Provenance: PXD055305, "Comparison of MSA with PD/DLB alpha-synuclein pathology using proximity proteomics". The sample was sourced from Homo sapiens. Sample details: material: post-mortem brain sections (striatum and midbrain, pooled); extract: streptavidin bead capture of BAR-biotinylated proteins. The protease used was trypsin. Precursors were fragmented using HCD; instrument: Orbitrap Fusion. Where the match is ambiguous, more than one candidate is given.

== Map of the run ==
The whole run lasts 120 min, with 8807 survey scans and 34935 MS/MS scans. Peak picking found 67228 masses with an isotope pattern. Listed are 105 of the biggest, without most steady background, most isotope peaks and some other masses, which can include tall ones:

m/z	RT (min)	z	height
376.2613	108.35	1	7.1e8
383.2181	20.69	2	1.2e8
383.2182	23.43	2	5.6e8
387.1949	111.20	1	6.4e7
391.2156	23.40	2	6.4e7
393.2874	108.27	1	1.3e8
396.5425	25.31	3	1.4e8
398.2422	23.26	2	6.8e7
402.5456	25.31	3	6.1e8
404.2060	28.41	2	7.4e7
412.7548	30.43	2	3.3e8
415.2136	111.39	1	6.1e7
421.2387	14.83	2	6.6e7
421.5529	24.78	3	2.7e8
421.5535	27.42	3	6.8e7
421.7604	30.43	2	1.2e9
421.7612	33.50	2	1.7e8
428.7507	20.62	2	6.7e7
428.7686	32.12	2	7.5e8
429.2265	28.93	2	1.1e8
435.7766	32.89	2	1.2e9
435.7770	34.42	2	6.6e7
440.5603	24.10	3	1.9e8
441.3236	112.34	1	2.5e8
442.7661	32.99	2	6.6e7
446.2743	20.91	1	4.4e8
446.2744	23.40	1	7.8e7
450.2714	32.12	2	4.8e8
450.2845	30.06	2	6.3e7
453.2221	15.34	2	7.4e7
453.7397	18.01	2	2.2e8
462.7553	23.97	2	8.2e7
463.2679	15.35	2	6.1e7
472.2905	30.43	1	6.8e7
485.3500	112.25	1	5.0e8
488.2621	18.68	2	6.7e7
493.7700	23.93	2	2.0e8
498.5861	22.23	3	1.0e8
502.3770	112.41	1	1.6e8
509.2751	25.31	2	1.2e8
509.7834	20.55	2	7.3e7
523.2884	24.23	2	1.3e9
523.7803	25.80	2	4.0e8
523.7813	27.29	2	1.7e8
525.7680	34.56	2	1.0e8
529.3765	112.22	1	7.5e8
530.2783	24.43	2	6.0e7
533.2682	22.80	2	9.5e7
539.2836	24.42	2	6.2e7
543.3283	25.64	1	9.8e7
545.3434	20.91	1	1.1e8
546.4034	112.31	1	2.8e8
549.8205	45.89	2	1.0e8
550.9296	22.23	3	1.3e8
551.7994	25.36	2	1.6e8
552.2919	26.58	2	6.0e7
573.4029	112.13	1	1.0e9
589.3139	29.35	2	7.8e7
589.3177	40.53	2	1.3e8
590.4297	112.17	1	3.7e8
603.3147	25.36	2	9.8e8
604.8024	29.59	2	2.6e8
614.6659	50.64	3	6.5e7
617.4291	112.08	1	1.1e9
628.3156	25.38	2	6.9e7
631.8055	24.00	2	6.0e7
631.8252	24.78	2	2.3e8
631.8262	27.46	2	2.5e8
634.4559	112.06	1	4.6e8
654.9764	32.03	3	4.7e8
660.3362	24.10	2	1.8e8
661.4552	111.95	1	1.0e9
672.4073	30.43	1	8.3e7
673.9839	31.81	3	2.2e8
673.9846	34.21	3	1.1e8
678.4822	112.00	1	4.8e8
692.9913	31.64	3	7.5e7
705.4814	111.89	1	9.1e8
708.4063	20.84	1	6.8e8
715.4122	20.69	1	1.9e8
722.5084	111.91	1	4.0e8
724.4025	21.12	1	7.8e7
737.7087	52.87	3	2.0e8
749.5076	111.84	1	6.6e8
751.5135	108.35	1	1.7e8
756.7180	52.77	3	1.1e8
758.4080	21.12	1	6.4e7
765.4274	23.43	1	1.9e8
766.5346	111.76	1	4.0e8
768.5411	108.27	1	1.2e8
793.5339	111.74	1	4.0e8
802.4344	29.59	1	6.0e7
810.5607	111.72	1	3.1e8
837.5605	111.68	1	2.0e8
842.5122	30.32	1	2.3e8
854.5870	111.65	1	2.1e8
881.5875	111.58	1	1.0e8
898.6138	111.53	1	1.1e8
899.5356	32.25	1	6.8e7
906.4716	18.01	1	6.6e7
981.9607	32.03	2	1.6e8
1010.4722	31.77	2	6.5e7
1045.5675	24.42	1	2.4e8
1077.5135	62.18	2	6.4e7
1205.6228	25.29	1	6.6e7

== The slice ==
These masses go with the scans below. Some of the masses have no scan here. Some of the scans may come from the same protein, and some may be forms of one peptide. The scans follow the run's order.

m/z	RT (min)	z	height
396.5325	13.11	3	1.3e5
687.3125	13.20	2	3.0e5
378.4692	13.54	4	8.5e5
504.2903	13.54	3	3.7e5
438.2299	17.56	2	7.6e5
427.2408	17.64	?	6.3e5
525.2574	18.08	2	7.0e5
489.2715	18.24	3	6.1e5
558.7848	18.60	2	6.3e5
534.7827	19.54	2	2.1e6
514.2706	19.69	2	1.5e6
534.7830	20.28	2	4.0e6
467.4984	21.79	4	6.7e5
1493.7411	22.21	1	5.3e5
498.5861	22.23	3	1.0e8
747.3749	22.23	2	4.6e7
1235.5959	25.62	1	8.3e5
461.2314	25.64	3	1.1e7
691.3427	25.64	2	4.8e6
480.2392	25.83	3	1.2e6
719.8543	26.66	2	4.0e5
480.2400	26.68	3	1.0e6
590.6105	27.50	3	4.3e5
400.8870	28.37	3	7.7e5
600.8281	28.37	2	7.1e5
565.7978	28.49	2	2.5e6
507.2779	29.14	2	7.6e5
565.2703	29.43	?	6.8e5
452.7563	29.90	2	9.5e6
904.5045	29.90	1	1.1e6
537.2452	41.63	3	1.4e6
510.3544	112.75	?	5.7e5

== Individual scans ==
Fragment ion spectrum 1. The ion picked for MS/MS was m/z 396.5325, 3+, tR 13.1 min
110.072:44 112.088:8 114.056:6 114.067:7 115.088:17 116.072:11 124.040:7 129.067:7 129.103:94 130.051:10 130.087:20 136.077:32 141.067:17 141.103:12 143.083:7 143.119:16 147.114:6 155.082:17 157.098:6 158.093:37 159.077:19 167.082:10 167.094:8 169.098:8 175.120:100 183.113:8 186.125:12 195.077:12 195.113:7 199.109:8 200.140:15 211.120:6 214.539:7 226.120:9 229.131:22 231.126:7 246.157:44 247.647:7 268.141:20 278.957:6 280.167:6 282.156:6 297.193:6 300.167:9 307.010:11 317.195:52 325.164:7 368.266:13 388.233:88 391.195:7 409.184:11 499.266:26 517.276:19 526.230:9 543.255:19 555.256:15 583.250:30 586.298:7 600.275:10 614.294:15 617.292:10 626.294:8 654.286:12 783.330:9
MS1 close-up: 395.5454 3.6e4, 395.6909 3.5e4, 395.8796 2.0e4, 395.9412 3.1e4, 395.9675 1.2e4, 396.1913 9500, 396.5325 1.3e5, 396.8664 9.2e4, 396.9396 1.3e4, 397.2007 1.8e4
Candidate sequences:
  QREE[Carbamidomethyl]AEAAAR, 35%
  QRE[Carbamidomethyl]EAEAAAR, 35%
  something unlisted, 30%
Positional isomers that this scan does not fully resolve.
Peaks accounted for (top candidate): 112.088: imm(R-NH3), 115.088: int AA-CO, 143.083: int AA, 158.093: y1-NH3, 175.120: y1, 229.131: y2-NH3, 246.157: y2, 268.141: b2-NH3, 300.167: y3-NH3, 317.195: y3, 388.233: y4, 499.266: y5-H2O, 517.276: y5, 543.255: int REE[Carbamidomethyl]A, 583.250: b4-NH3, 600.275: b4, 654.286: b5-NH3, 783.330: b6-NH3

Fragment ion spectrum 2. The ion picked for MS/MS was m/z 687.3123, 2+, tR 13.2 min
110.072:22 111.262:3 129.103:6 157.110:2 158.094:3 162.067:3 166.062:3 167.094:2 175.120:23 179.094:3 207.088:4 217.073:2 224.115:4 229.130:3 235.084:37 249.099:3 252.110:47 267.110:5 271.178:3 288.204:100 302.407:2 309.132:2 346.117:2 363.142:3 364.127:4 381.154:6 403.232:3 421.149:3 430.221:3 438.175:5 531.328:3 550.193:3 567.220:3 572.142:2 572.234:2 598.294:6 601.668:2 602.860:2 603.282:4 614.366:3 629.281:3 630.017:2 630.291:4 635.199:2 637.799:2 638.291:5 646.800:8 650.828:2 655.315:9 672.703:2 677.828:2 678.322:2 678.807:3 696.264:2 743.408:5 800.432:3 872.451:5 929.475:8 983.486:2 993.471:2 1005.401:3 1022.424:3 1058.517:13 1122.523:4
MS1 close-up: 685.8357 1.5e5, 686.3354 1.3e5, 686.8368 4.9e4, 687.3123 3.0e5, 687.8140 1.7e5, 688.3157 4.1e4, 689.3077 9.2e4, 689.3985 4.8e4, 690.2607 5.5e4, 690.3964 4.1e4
Candidate sequences:
  NHEE[Carbamidomethyl]EM[Oxidation]KDLR, 75%
  something unlisted, 25%
Peaks accounted for: 110.072: imm(H), 157.110: y1-H2O, 158.094: y1-NH3, 175.120: y1, 224.115: a2, 235.084: b2-NH3, 249.099: int HE-H2O, 252.110: b2, 267.110: int HE, 271.178: y2-NH3, 288.204: y2, 363.142: b3-H2O, 364.127: b3-NH3, 381.154: b3, 403.232: y3, 531.328: y4, 550.193: b4-NH3, 567.220: b4, 598.294: y9-CH4SO++, 614.366: y5-CH4SO, 630.291: y9++, 655.315: p-CH4SO++, 696.264: b5, 743.408: y6-CH4SO, 929.475: y7-CH4SO, 993.471: y7, 1022.424: b8-CH4SO, 1058.517: y8-CH4SO, 1122.523: y8

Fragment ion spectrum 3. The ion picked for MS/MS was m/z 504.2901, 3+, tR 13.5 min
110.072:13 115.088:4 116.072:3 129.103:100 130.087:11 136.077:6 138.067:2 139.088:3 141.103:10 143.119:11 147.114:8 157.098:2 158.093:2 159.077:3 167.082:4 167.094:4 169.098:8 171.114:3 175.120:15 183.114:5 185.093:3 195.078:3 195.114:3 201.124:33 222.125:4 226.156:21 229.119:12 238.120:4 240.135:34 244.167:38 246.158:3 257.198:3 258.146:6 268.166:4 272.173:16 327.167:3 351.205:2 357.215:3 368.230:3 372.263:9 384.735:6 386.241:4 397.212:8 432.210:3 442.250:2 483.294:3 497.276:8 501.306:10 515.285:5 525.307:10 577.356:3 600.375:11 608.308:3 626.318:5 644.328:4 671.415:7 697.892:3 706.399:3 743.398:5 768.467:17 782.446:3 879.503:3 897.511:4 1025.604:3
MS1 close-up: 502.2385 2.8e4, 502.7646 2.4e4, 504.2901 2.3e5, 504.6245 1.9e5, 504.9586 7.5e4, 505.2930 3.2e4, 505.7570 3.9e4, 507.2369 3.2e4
Candidate sequences:
  VEEKKEPAVEKPK, 99%
Peaks accounted for: 129.103: y1-H2O, 130.087: y1-NH3, 147.114: y1, 201.124: a2, 226.156: y2-H2O, 229.119: b2, 244.167: y2, 268.166: int PAV, 357.215: int VEK, 368.230: int EKK-H2O, 372.263: y3, 384.735: y7++, 386.241: int EKK, 397.212: int EPAV, 483.294: y4-H2O, 501.306: y4, 515.285: int EEKK, 525.307: int PAVEK, 577.356: y10++, 600.375: y5, 671.415: y6, 706.399: y12++, 743.398: b6, 768.467: y7, 879.503: y8-H2O, 897.511: y8, 1025.604: y9

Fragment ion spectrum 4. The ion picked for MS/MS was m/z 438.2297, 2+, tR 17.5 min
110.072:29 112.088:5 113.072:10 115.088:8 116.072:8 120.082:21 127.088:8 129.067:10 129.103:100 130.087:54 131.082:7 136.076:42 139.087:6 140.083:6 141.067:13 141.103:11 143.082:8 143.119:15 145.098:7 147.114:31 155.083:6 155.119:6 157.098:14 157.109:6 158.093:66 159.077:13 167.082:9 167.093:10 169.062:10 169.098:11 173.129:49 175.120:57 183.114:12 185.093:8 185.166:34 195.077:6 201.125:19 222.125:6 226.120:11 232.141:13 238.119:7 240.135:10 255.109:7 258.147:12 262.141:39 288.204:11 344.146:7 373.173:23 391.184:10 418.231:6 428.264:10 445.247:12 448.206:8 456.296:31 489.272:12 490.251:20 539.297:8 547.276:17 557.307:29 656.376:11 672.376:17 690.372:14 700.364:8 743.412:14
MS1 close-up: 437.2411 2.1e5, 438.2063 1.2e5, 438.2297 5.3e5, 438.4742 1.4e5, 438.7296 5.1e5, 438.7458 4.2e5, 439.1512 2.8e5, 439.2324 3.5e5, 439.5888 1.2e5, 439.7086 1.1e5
Candidate sequences:
  [Carbamidomethyl]-GASIVEDK, 40%
  something unlisted, 60%
Peaks accounted for: 129.103: y1-H2O, 130.087: y1-NH3, 147.114: y1, 158.093: a2, 255.109: b3-H2O, 262.141: y2, 344.146: int VED, 373.173: y3-H2O, 391.184: y3, 490.251: y4, 690.372: y6

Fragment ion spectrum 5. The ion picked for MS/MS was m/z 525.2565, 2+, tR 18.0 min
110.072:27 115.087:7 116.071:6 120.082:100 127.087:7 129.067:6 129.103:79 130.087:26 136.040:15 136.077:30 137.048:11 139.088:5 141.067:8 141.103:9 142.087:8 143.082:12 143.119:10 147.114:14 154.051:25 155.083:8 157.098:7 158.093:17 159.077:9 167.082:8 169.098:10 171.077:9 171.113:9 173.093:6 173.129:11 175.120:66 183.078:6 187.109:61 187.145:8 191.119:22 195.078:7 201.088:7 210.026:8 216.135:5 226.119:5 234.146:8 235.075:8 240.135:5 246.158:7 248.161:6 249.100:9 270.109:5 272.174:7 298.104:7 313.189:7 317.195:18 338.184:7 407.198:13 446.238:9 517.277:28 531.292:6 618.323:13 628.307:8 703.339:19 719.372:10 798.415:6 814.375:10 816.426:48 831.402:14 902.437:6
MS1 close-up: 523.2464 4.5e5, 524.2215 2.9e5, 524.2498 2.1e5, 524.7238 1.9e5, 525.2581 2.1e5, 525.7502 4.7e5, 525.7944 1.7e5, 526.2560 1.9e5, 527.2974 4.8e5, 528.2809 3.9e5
Candidate sequences:
  FAQE[Carbamidomethyl]AEAAR, 90%
Peaks accounted for: 120.082: imm(F), 158.093: y1-NH3, 175.120: y1, 191.119: a2, 246.158: y2, 317.195: y3, 407.198: y7-H2O++, 446.238: y4, 517.277: y5, 703.339: y6, 814.375: y7-NH3, 831.402: y7, 902.437: y8

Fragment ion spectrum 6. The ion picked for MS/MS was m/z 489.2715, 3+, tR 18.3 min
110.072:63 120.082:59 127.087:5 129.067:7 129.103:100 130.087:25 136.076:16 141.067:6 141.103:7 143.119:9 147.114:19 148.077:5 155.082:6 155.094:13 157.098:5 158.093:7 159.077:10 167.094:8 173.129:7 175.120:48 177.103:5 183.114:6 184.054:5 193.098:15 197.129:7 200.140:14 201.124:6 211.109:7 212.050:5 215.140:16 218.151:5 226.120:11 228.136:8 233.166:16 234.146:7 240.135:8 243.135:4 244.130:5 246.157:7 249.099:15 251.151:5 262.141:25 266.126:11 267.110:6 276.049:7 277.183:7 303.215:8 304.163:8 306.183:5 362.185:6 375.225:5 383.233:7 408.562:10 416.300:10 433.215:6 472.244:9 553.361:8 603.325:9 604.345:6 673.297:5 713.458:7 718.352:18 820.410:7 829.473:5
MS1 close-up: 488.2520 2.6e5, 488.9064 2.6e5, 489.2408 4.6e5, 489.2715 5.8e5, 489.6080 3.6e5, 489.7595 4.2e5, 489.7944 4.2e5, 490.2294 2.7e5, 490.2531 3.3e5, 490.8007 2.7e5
Candidate sequences:
  ELHEKFEHLKR, 99%
Peaks accounted for: 110.072: imm(H), 120.082: imm(F), 158.093: y1-NH3, 175.120: y1, 200.140: y3-NH3++, 215.140: a2, 243.135: b2, 277.183: y4++, 303.215: y2, 362.185: b3-H2O, 408.562: y9+++, 416.300: y3, 553.361: y4, 829.473: y6

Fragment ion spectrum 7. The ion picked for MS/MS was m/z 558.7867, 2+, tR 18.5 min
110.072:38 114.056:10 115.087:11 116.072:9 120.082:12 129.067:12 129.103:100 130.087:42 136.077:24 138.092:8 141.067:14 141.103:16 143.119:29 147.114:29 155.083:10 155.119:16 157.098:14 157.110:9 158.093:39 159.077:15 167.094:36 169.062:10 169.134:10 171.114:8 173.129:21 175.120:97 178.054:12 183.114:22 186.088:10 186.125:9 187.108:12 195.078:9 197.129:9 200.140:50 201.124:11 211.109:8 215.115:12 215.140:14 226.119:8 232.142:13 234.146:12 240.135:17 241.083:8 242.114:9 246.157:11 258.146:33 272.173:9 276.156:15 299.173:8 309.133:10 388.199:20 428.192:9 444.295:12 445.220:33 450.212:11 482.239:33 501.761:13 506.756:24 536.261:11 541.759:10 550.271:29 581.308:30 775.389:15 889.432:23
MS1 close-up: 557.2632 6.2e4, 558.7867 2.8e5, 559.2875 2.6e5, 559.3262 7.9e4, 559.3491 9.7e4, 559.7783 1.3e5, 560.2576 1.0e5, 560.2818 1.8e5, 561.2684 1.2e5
Candidate sequences:
  NLNH[Carbamidomethyl]VSYGR, 90%
Peaks accounted for: 110.072: imm(H), 136.077: imm(Y), 157.110: y1-H2O, 158.093: y1-NH3, 175.120: y1, 200.140: a2, 211.109: b2-NH3, 215.115: y2-NH3, 232.142: y2, 388.199: y6++, 445.220: y7++, 482.239: y4, 501.761: y8++, 536.261: b4, 550.271: p-NH3++, 581.308: y5, 775.389: y6, 889.432: y7

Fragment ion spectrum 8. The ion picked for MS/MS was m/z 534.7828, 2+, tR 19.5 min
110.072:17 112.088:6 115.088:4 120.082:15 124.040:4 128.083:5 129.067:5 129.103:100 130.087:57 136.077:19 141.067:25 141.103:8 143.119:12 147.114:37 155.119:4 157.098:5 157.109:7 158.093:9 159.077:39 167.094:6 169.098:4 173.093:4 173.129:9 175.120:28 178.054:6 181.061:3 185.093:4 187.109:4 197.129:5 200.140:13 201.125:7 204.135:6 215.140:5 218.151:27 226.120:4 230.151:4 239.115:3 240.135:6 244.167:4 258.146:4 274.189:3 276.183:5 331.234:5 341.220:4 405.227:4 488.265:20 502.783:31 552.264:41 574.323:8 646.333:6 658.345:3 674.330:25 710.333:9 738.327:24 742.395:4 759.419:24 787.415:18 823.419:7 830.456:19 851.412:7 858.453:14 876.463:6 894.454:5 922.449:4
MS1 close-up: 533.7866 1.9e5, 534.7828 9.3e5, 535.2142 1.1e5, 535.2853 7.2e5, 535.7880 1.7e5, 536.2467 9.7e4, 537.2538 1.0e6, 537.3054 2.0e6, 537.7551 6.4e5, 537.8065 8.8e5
Candidate sequences:
  RFTM[Oxidation]E[Carbamidomethyl]LAK, 90%
Peaks accounted for: 112.088: imm(R-NH3), 120.082: imm(F), 129.103: y1-H2O, 130.087: y1-NH3, 147.114: y1, 200.140: y2-H2O, 201.125: y2-NH3, 218.151: y2, 276.183: a2, 331.234: y3, 405.227: b3, 488.265: b4-CH4SO, 502.783: p-CH4SO++, 552.264: b4, 674.330: b5-CH4SO, 710.333: a5, 738.327: b5, 787.415: b6-CH4SO, 823.419: a6, 851.412: b6, 858.453: b7-CH4SO, 894.454: a7, 922.449: b7

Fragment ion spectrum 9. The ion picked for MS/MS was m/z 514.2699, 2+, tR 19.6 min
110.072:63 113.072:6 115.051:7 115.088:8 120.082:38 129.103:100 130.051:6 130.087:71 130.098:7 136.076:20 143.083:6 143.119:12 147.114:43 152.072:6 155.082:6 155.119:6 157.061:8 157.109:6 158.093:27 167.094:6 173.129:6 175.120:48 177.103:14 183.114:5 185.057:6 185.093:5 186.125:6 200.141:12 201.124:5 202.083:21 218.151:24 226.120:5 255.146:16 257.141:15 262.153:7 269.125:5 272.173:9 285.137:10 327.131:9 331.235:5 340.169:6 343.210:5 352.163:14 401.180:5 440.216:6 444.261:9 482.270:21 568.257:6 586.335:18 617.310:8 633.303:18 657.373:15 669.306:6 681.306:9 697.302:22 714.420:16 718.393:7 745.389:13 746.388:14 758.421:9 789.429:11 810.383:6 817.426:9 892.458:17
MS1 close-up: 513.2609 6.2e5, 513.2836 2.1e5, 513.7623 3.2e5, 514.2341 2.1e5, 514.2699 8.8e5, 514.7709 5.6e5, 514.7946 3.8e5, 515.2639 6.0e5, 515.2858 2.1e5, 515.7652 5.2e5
Compared with scan 8, this peptide measures about 41.03 Da lighter. Recurring here: that scan's y1, y2 and y3. Moved by the same mass: that scan's b5 to 697.302, b6 to 810.383.
Candidate sequences:
  RFTM[Dioxidation]ELAK, 85%
  something unlisted, 15%
Peaks accounted for: 120.082: imm(F), 129.103: y1-H2O, 130.087: y1-NH3, 147.114: y1, 200.141: y2-H2O, 201.124: y2-NH3, 218.151: y2, 331.235: y3, 568.257: b4, 669.306: a5, 697.302: b5, 810.383: b6

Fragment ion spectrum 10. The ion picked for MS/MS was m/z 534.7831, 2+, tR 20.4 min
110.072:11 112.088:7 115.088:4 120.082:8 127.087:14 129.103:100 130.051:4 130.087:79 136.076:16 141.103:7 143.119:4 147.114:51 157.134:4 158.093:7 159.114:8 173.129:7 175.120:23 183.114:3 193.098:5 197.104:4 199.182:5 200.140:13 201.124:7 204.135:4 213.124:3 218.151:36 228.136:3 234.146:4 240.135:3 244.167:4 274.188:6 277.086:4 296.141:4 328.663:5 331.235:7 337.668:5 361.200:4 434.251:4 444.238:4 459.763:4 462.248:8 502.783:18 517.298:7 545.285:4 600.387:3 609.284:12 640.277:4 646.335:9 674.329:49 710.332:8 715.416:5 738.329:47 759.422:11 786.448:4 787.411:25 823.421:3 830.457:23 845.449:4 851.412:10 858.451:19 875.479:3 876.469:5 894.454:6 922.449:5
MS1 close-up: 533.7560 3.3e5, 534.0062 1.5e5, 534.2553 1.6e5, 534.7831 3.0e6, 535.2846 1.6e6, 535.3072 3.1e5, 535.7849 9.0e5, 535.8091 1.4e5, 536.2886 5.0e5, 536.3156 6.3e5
The same precursor as scan 8. A modification may sit on another residue here, which would move the fragments between the two sites. The peaks in common include scan 8's b5, b6, b7, y1, y2 and y3.
Candidate sequences:
  [Carbamidomethyl]-RFTM[Oxidation]ELAK, 75%
  something unlisted, 25%
Peaks accounted for: 112.088: imm(R-NH3), 120.082: imm(F), 129.103: y1-H2O, 130.087: y1-NH3, 147.114: y1, 200.140: y2-H2O, 201.124: y2-NH3, 218.151: y2, 296.141: b4-H2O++, 331.235: y3, 361.200: b2, 434.251: a3, 444.238: b3-H2O, 462.248: b3, 502.783: p-CH4SO++, 545.285: b4-CH4SO, 609.284: b4, 674.329: b5-CH4SO, 710.332: a5, 738.329: b5, 787.411: b6-CH4SO, 823.421: a6, 851.412: b6, 858.451: b7-CH4SO, 894.454: a7, 922.449: b7

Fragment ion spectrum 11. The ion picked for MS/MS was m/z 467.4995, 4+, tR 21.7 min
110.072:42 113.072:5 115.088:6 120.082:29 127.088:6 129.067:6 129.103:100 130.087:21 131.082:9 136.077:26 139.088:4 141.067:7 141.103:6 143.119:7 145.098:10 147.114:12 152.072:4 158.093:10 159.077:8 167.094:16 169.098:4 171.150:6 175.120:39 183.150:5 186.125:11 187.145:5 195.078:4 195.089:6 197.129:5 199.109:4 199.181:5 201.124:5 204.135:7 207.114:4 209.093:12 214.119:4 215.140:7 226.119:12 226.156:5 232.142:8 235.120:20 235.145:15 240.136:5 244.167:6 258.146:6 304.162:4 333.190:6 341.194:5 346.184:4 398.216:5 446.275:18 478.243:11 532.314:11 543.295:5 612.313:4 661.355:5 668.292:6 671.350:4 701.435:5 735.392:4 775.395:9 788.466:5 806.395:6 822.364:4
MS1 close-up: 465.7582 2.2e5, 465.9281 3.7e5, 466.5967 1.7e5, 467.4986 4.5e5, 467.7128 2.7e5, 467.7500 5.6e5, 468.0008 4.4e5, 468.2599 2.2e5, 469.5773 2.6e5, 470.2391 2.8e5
Candidate sequences:
  DKPHVNVGTIGHVD[Carbamidomethyl]HGK, 20%
  DKPHVNVGTIGHVDH[Carbamidomethyl]GK, 20%
  something unlisted, 60%
Positional isomers that this scan does not fully resolve.
Peaks accounted for (top candidate): 110.072: imm(H), 129.103: y1-H2O, 130.087: y1-NH3, 147.114: y1, 186.125: y2-H2O, 204.135: y2, 226.119: b2-H2O, 341.194: y3, 346.184: b6++, 478.243: b4, 612.313: y5, 806.395: y7

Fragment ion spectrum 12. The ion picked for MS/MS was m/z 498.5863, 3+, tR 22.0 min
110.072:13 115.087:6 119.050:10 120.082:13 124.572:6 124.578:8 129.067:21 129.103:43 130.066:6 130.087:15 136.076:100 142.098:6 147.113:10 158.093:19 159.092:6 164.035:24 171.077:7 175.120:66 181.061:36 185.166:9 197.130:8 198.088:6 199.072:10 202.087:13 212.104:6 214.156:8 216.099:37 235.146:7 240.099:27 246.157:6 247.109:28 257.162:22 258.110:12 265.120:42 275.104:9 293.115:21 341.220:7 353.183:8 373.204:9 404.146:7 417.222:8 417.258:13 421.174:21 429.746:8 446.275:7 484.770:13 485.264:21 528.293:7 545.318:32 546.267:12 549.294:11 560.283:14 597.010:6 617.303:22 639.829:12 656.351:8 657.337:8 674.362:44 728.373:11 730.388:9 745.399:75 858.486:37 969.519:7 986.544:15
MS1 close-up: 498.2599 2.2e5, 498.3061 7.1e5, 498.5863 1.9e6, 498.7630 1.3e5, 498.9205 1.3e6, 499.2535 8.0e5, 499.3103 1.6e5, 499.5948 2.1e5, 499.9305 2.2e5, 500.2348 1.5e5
Candidate sequences:
  SQYEQLAEQNRK, 99%
Peaks accounted for: 129.103: y1-H2O, 130.087: y1-NH3, 136.076: imm(Y), 147.113: y1, 198.088: b2-H2O, 199.072: b2-NH3, 216.099: b2, 240.099: int EQ-H2O, 258.110: int EQ, 265.120: int YE-CO, 275.104: int YE-H2O, 293.115: int YE, 373.204: y6++, 417.258: y3, 421.174: int QYE, 429.746: y7++, 484.770: y8-H2O++, 485.264: y8-NH3++, 528.293: y4-NH3, 545.318: y4, 549.294: y9-H2O++, 639.829: y10++, 656.351: y5-H2O, 657.337: y5-NH3, 674.362: y5, 728.373: y6-NH3, 745.399: y6, 858.486: y7, 969.519: y8-NH3, 986.544: y8

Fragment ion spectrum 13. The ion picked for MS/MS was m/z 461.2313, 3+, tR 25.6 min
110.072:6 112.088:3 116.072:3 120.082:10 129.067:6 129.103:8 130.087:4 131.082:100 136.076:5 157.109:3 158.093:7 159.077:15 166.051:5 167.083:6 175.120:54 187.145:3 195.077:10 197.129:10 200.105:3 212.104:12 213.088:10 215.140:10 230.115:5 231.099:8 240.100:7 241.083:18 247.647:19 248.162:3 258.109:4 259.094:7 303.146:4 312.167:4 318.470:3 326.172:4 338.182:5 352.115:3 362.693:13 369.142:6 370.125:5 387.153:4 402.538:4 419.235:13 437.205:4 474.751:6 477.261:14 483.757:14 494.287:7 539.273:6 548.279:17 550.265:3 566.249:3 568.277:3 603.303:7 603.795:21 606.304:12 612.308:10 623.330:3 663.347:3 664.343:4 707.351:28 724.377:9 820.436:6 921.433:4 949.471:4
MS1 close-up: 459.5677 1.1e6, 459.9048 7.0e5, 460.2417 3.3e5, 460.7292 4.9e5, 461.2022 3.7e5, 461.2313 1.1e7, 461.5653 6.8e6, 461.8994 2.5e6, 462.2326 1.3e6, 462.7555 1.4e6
Candidate sequences:
  SAQEEITEYRR, 99%
Peaks accounted for: 112.088: imm(R-NH3), 131.082: a2, 136.076: imm(Y), 157.109: y1-H2O, 158.093: y1-NH3, 159.077: b2, 175.120: y1, 187.145: int IT-CO, 197.129: int IT-H2O, 200.105: int AQ, 213.088: int TE-H2O, 215.140: int IT, 230.115: int QE-CO, 231.099: int TE, 240.100: int QE-H2O, 241.083: int EE-H2O, 247.647: y3++, 258.109: int QE, 259.094: int EE, 312.167: y4++, 362.693: y5++, 369.142: int QEE-H2O, 387.153: int QEE, 419.235: y6++, 474.751: y7-H2O++, 477.261: y3-NH3, 483.757: y7++, 494.287: y3, 539.273: y8-H2O++, 548.279: y8++, 550.265: int TEYR, 603.303: y9-H2O++, 603.795: y9-NH3++, 606.304: y4-NH3, 612.308: y9++, 623.330: y4, 707.351: y5-NH3, 724.377: y5, 820.436: y6-NH3, 949.471: y7-NH3

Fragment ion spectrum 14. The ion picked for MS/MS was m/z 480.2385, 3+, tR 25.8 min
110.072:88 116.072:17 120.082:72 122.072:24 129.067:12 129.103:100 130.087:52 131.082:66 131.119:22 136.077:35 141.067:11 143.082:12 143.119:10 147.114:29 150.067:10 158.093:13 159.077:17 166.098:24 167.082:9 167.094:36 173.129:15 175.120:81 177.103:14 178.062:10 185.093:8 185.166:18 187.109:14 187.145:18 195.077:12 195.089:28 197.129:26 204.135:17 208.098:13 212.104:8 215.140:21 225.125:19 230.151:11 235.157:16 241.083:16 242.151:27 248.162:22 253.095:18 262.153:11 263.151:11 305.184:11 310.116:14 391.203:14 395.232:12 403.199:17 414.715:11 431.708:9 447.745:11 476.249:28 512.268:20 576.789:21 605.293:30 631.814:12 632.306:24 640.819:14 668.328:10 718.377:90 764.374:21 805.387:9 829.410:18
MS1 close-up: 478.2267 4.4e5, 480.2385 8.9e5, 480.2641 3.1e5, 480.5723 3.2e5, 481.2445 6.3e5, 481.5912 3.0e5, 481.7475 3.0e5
Compared with scan 13, this peptide measures about 57.02 Da heavier. Shared peaks include that scan's b2 and y1. Shifted by that mass, divided by the ion's charge: scan 13's y5++ to 391.203, y6++ to 447.745, y7++ to 512.268, y8++ to 576.789, y9++ to 640.819.
Candidate sequences:
  SAQEEITE[Carbamidomethyl]YRR, 70%
  something unlisted, 30%
Peaks accounted for: 131.082: a2, 136.077: imm(Y), 141.067: b2-H2O, 158.093: y1-NH3, 159.077: b2, 175.120: y1, 391.203: y5++, 447.745: y6++, 512.268: y7++, 576.789: y8++, 631.814: y9-H2O++, 632.306: y9-NH3++, 640.819: y9++, 764.374: y5-NH3

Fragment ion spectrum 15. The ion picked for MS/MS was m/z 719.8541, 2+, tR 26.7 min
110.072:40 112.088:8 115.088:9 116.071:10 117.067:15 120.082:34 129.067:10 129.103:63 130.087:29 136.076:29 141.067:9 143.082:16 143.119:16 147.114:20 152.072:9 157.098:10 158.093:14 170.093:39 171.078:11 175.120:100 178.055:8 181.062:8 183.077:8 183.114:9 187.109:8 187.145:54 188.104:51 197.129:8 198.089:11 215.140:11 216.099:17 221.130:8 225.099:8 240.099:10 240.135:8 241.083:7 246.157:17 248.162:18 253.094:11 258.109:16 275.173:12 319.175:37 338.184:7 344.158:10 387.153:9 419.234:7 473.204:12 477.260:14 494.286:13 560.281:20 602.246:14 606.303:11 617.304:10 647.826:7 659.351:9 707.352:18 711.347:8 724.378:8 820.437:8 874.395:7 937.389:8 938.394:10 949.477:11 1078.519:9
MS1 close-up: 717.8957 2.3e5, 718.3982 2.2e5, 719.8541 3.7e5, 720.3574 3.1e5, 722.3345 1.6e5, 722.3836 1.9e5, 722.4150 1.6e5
Compared with scan 13, this peptide measures about 57.02 Da heavier. Recurring here: scan 13's y1, y3, y5 and y6++. Moved by the same mass: scan 13's b2 to 216.099.
Candidate sequences:
  [Carbamidomethyl]-SAQEEITEYRR, 90%
Peaks accounted for: 112.088: imm(R-NH3), 117.067: a1, 136.076: imm(Y), 158.093: y1-NH3, 175.120: y1, 188.104: a2, 198.089: b2-H2O, 216.099: b2, 344.158: b3, 387.153: int QEE, 419.234: y6++, 473.204: b4, 477.260: y3-NH3, 494.286: y3, 602.246: b5, 606.303: y4-NH3, 647.826: y10++, 707.352: y5-NH3, 711.347: p-NH3++, 724.378: y5, 820.437: y6-NH3, 949.477: y7-NH3, 1078.519: y8-NH3

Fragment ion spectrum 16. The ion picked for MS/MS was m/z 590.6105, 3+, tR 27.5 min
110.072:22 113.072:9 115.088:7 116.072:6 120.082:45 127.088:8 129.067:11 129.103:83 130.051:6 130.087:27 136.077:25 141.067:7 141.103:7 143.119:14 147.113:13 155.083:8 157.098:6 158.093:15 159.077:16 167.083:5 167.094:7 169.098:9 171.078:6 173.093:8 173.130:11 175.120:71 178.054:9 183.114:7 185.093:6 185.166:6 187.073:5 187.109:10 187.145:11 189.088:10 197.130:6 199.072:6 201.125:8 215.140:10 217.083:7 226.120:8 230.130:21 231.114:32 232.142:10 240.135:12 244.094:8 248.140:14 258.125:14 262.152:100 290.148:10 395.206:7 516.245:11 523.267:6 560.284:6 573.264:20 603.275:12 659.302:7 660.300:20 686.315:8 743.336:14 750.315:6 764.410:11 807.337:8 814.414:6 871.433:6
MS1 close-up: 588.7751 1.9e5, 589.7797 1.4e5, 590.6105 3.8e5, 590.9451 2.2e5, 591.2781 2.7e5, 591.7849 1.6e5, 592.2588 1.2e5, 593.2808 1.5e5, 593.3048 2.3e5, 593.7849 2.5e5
Candidate sequences:
  QFLSETEKM[Oxidation]SPE[Carbamidomethyl]DR, 30%
  something unlisted, 70%
Peaks accounted for: 120.082: imm(F), 158.093: y1-NH3, 175.120: y1, 248.140: a2, 258.125: b2-H2O, 290.148: y2, 573.264: y4, 660.300: y5, 743.336: y6-CH4SO, 807.337: y6, 871.433: y7-CH4SO

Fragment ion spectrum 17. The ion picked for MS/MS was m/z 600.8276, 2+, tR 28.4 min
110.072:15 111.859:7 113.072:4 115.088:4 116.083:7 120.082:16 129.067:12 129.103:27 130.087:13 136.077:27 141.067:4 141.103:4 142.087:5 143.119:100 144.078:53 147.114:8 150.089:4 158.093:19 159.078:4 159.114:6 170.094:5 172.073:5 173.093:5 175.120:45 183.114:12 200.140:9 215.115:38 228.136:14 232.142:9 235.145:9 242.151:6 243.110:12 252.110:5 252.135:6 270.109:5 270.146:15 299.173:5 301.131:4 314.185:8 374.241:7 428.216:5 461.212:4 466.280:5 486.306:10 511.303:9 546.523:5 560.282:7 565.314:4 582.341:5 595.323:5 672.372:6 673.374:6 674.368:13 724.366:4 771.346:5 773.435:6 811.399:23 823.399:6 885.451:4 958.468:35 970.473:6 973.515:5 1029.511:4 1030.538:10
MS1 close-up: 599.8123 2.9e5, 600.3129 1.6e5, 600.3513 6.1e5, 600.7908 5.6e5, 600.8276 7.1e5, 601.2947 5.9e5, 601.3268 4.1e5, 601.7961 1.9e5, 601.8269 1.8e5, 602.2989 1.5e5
Candidate sequences:
  LGAGIDGVEEIK, 90%
Peaks accounted for: 129.103: y1-H2O, 130.087: y1-NH3, 143.119: a2, 147.114: y1, 242.151: b3, 299.173: b4, 674.368: y6, 885.451: y8-NH3, 1030.538: y10

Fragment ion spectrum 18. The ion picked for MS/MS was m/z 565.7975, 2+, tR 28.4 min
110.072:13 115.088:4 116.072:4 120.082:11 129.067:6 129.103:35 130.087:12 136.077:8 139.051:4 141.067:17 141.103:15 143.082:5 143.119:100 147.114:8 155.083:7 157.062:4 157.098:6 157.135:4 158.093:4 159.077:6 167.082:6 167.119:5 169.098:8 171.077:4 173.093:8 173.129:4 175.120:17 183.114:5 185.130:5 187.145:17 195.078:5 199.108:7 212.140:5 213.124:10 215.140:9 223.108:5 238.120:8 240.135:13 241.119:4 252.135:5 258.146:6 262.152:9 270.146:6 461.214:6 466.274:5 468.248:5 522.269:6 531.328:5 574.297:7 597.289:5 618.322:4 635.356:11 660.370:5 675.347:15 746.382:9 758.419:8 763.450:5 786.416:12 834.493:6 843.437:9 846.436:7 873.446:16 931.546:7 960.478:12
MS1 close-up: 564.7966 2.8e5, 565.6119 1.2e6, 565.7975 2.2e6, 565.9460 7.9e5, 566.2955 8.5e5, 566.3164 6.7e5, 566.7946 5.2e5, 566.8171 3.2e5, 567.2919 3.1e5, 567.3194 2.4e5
Candidate sequences:
  [Carbamidomethyl]-ISAVESQPSR, 85%
  something unlisted, 15%
Peaks accounted for: 143.119: a1, 158.093: y1-NH3, 175.120: y1, 240.135: b2-H2O, 258.146: b2, 262.152: y2, 574.297: y5, 873.446: y8, 960.478: y9

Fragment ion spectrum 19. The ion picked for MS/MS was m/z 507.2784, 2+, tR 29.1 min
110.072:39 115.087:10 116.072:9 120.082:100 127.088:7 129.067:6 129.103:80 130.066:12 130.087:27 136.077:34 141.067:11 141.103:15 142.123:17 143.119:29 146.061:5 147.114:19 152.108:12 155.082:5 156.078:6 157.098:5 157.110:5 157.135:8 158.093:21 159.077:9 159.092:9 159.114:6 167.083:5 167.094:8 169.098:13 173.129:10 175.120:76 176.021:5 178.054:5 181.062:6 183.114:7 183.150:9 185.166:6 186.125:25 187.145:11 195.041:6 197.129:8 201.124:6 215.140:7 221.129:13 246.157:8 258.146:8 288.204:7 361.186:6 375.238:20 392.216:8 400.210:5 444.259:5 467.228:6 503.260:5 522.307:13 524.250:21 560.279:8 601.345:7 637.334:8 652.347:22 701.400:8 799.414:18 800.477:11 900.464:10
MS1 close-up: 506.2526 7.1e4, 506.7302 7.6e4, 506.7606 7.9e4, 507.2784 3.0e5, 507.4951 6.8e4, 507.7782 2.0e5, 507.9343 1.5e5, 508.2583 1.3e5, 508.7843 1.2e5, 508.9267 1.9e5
Candidate sequences:
  LTFKYE[Carbamidomethyl]R, 75%
  something unlisted, 25%
Peaks accounted for: 120.082: imm(F), 136.077: imm(Y), 157.110: y1-H2O, 158.093: y1-NH3, 175.120: y1, 187.145: a2, 197.129: b2-H2O, 215.140: b2, 361.186: y2, 400.210: y5++, 524.250: y3, 652.347: y4, 799.414: y5, 900.464: y6

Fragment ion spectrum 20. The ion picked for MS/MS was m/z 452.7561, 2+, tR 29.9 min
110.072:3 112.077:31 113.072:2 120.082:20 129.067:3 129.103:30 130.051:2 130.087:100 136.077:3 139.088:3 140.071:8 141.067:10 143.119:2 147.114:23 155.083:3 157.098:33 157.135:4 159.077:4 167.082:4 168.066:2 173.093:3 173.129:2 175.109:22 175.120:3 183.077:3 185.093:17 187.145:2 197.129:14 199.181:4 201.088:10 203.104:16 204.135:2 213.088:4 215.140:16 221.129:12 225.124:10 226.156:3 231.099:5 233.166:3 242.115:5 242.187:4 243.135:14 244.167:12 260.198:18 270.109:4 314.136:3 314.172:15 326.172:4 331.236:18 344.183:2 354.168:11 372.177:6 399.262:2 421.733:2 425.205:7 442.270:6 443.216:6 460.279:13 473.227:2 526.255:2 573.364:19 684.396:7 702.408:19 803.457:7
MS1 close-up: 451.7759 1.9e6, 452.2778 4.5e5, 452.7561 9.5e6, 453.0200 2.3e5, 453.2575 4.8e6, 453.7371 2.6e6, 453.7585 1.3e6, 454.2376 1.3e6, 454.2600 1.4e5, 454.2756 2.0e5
Candidate sequences:
  TTELEALK, 99%
Peaks accounted for: 129.103: y1-H2O, 130.087: y1-NH3, 147.114: y1, 173.093: int EA-CO, 175.109: a2, 183.077: int EA-H2O, 185.093: b2-H2O, 201.088: int EA, 203.104: b2, 213.088: int TE-H2O, 215.140: int EL-CO, 225.124: int EL-H2O, 231.099: int TE, 242.187: y2-H2O, 243.135: int EL, 260.198: y2, 314.136: b3-H2O, 314.172: int LEA, 326.172: int TEL-H2O, 331.236: y3, 344.183: int TEL, 354.168: int ELE-H2O, 372.177: int ELE, 442.270: y4-H2O, 443.216: int ELEA, 460.279: y4, 473.227: int TELE, 573.364: y5, 684.396: y6-H2O, 702.408: y6, 803.457: y7

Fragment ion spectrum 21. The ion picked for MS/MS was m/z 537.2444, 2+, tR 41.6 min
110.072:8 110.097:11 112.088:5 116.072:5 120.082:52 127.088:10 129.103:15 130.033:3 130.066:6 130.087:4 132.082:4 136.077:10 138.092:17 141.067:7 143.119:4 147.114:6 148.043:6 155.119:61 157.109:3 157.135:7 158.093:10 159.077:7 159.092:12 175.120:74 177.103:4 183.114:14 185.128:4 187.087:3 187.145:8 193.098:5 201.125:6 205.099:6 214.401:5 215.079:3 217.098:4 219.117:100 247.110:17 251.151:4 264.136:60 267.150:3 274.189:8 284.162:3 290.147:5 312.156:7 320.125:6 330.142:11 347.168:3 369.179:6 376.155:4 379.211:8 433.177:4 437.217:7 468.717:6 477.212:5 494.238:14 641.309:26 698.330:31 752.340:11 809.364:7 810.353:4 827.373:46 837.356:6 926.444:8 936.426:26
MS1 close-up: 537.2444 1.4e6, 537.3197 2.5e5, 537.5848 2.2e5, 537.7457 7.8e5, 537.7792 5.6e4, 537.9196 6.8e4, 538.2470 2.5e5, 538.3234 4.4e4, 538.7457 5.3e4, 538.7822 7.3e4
Candidate sequences:
  M[Oxidation]VEGFFD[Carbamidomethyl]R, 75%
  something unlisted, 25%
Peaks accounted for: 112.088: imm(R-NH3), 120.082: imm(F), 157.109: y1-H2O, 158.093: y1-NH3, 175.120: y1, 177.103: int GF-CO, 183.114: b2-CH4SO, 205.099: int GF, 219.117: a2, 247.110: b2, 312.156: b3-CH4SO, 320.125: int FD[Carbamidomethyl], 330.142: y2-NH3, 347.168: y2, 369.179: b4-CH4SO, 376.155: b3, 433.177: b4, 477.212: y3-NH3, 494.238: y3, 641.309: y4, 698.330: y5, 809.364: y6-H2O, 810.353: y6-NH3, 827.373: y6, 926.444: y7

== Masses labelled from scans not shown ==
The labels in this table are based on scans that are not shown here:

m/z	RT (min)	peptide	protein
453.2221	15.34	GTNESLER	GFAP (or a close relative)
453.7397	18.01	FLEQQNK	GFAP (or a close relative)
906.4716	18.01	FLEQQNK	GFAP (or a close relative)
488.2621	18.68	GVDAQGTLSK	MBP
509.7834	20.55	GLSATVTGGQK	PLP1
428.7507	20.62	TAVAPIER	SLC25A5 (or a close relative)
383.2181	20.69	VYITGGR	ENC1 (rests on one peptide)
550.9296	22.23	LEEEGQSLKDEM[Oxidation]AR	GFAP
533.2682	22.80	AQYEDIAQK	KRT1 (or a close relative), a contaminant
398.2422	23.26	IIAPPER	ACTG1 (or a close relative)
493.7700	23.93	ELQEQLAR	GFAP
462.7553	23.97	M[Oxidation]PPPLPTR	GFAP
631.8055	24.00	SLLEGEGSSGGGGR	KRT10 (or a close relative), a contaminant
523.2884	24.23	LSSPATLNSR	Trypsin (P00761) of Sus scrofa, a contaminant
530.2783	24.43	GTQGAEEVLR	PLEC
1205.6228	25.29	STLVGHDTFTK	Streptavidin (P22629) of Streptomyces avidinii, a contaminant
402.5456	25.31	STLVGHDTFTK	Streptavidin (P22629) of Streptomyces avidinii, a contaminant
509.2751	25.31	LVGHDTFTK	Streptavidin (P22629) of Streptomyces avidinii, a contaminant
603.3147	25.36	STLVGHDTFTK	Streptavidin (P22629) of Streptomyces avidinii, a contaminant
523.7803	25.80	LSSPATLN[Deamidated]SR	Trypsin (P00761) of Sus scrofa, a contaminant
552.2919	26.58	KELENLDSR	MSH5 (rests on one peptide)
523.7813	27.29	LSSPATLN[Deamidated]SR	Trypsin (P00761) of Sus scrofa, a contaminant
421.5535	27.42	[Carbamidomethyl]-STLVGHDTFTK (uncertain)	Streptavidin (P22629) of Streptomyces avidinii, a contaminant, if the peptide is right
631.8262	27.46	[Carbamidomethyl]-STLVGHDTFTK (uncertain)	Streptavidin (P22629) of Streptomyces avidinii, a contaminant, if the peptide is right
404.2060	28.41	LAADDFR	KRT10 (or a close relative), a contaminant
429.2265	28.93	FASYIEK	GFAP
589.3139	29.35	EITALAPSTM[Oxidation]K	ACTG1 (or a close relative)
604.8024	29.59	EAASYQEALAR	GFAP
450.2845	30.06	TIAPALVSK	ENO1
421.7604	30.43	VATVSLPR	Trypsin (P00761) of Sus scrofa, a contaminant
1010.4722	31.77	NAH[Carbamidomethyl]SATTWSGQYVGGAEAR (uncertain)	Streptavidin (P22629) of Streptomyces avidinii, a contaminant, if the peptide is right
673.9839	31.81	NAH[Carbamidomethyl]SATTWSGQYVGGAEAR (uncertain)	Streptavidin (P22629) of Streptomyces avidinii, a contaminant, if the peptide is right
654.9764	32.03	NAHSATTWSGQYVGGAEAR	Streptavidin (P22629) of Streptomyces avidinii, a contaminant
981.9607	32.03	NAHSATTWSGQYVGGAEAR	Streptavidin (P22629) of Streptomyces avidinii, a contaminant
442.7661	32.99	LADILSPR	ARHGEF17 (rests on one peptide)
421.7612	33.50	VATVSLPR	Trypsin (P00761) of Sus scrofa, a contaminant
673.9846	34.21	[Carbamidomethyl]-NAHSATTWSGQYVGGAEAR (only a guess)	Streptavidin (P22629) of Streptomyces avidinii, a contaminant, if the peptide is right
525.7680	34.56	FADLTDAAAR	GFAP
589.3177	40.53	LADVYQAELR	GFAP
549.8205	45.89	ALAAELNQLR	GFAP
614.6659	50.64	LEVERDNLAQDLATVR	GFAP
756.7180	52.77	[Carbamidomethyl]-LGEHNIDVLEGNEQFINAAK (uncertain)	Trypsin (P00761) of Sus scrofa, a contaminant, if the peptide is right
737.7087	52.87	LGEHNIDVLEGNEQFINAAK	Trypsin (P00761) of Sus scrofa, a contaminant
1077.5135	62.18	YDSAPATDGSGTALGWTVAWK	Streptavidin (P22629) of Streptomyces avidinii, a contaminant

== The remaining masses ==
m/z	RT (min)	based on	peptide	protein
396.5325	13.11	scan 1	QREE[Carbamidomethyl]AEAAAR (only a guess)	NEFH, if the peptide is right
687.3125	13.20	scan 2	NHEE[Carbamidomethyl]EM[Oxidation]KDLR (uncertain)	KRT10 (or a close relative), a contaminant, if the peptide is right
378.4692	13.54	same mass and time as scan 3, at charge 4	VEEKKEPAVEKPK	NEFH
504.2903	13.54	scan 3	VEEKKEPAVEKPK	NEFH
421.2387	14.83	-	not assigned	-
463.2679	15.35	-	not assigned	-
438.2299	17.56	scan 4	[Carbamidomethyl]-GASIVEDK (only a guess)	GLUD1 (or a close relative), if the peptide is right
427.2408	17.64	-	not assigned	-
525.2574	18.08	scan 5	FAQE[Carbamidomethyl]AEAAR	NEFH
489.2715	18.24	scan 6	ELHEKFEHLKR	SEPTIN8
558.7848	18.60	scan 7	NLNH[Carbamidomethyl]VSYGR	GLUD1 (or a close relative)
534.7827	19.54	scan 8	RFTM[Oxidation]E[Carbamidomethyl]LAK	GLUD1 (or a close relative)
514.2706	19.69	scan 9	RFTM[Dioxidation]ELAK	GLUD1 (or a close relative)
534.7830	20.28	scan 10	[Carbamidomethyl]-RFTM[Oxidation]ELAK (uncertain)	GLUD1 (or a close relative), if the peptide is right
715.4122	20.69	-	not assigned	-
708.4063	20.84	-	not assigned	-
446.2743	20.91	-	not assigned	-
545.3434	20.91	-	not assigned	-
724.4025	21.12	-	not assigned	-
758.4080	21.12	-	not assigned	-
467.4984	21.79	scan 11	DKPHVNVGTIGHVD[Carbamidomethyl]HGK (only a guess)	TUFM, if the peptide is right
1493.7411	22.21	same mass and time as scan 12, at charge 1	SQYEQLAEQNRK	KRT10 (or a close relative), a contaminant
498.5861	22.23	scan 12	SQYEQLAEQNRK	KRT10 (or a close relative), a contaminant
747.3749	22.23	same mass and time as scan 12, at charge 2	SQYEQLAEQNRK	KRT10 (or a close relative), a contaminant
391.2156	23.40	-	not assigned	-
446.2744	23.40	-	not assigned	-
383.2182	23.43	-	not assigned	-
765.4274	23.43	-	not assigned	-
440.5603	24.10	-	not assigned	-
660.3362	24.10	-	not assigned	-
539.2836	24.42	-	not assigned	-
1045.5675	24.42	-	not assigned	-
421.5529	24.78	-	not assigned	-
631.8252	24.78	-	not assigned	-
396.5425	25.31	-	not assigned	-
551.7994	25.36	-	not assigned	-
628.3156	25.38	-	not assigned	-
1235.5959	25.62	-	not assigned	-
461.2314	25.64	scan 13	SAQEEITEYRR	NEFH
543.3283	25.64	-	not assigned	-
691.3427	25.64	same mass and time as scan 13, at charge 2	SAQEEITEYRR	NEFH
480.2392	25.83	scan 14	SAQEEITE[Carbamidomethyl]YRR (uncertain)	NEFH, if the peptide is right
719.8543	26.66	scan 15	[Carbamidomethyl]-SAQEEITEYRR	NEFH
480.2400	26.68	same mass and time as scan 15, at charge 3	[Carbamidomethyl]-SAQEEITEYRR	NEFH
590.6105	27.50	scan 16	QFLSETEKM[Oxidation]SPE[Carbamidomethyl]DR (only a guess)	UCHL1, if the peptide is right
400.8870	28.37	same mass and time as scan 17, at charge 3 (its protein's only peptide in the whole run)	LGAGIDGVEEIK	RPS6KA2 (rests on one peptide)
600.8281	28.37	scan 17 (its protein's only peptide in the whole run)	LGAGIDGVEEIK	RPS6KA2 (rests on one peptide)
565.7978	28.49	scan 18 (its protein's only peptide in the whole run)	[Carbamidomethyl]-ISAVESQPSR	PRRC2C (rests on one peptide)
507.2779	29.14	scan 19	LTFKYE[Carbamidomethyl]R (uncertain)	GLUD1 (or a close relative), if the peptide is right
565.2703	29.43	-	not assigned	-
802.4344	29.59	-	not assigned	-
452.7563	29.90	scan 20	TTELEALK	NEFH
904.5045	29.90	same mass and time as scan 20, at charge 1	TTELEALK	NEFH
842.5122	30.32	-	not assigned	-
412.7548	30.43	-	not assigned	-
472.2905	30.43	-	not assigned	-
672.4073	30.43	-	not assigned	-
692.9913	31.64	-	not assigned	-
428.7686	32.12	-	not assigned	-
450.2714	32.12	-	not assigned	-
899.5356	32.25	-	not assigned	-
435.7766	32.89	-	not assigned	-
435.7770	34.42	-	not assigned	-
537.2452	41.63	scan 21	M[Oxidation]VEGFFD[Carbamidomethyl]R (uncertain)	GLUD1 (or a close relative), if the peptide is right
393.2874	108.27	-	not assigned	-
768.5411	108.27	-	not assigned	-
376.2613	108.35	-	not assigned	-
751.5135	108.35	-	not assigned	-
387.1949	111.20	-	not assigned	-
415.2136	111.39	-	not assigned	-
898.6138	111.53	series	likely an ethoxylated polymer, in a series with steps of C2H4O	-
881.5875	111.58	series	likely an ethoxylated polymer, in a series with steps of C2H4O	-
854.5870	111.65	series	likely an ethoxylated polymer, in a series with steps of C2H4O	-
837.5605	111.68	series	likely an ethoxylated polymer, in a series with steps of C2H4O	-
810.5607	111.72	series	likely an ethoxylated polymer, in a series with steps of C2H4O	-
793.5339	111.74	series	likely an ethoxylated polymer, in a series with steps of C2H4O	-
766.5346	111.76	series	likely an ethoxylated polymer, in a series with steps of C2H4O	-
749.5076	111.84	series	likely an ethoxylated polymer, in a series with steps of C2H4O	-
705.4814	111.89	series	likely an ethoxylated polymer, in a series with steps of C2H4O	-
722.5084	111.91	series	likely an ethoxylated polymer, in a series with steps of C2H4O	-
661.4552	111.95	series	likely an ethoxylated polymer, in a series with steps of C2H4O	-
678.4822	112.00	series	likely an ethoxylated polymer, in a series with steps of C2H4O	-
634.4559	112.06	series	likely an ethoxylated polymer, in a series with steps of C2H4O	-
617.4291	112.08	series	likely an ethoxylated polymer, in a series with steps of C2H4O	-
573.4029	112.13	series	likely an ethoxylated polymer, in a series with steps of C2H4O	-
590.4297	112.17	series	likely an ethoxylated polymer, in a series with steps of C2H4O	-
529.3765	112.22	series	likely an ethoxylated polymer, in a series with steps of C2H4O	-
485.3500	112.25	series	likely an ethoxylated polymer, in a series with steps of C2H4O	-
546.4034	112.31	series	likely an ethoxylated polymer, in a series with steps of C2H4O	-
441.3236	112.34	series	likely an ethoxylated polymer, in a series with steps of C2H4O	-
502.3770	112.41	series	likely an ethoxylated polymer, in a series with steps of C2H4O	-
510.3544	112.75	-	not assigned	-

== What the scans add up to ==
- Scans 3, 5, 13, 15 and 20: 4 peptides of Neurofilament heavy polypeptide (NEFH, P12036). These scans cover residues 205-213, 313-323, 329-336 and 874-886 of its 1020 residues. Scans 1 and 14 may belong here too.
- Scans 7, 8 and 9: 2 peptides of Glutamate dehydrogenase 1, mitochondrial (GLUD1, P00367). These scans cover residues 204-211 and 445-453 of its 558 residues. Each could also come from a close relative. Scans 4, 10, 19 and 21 may belong here too.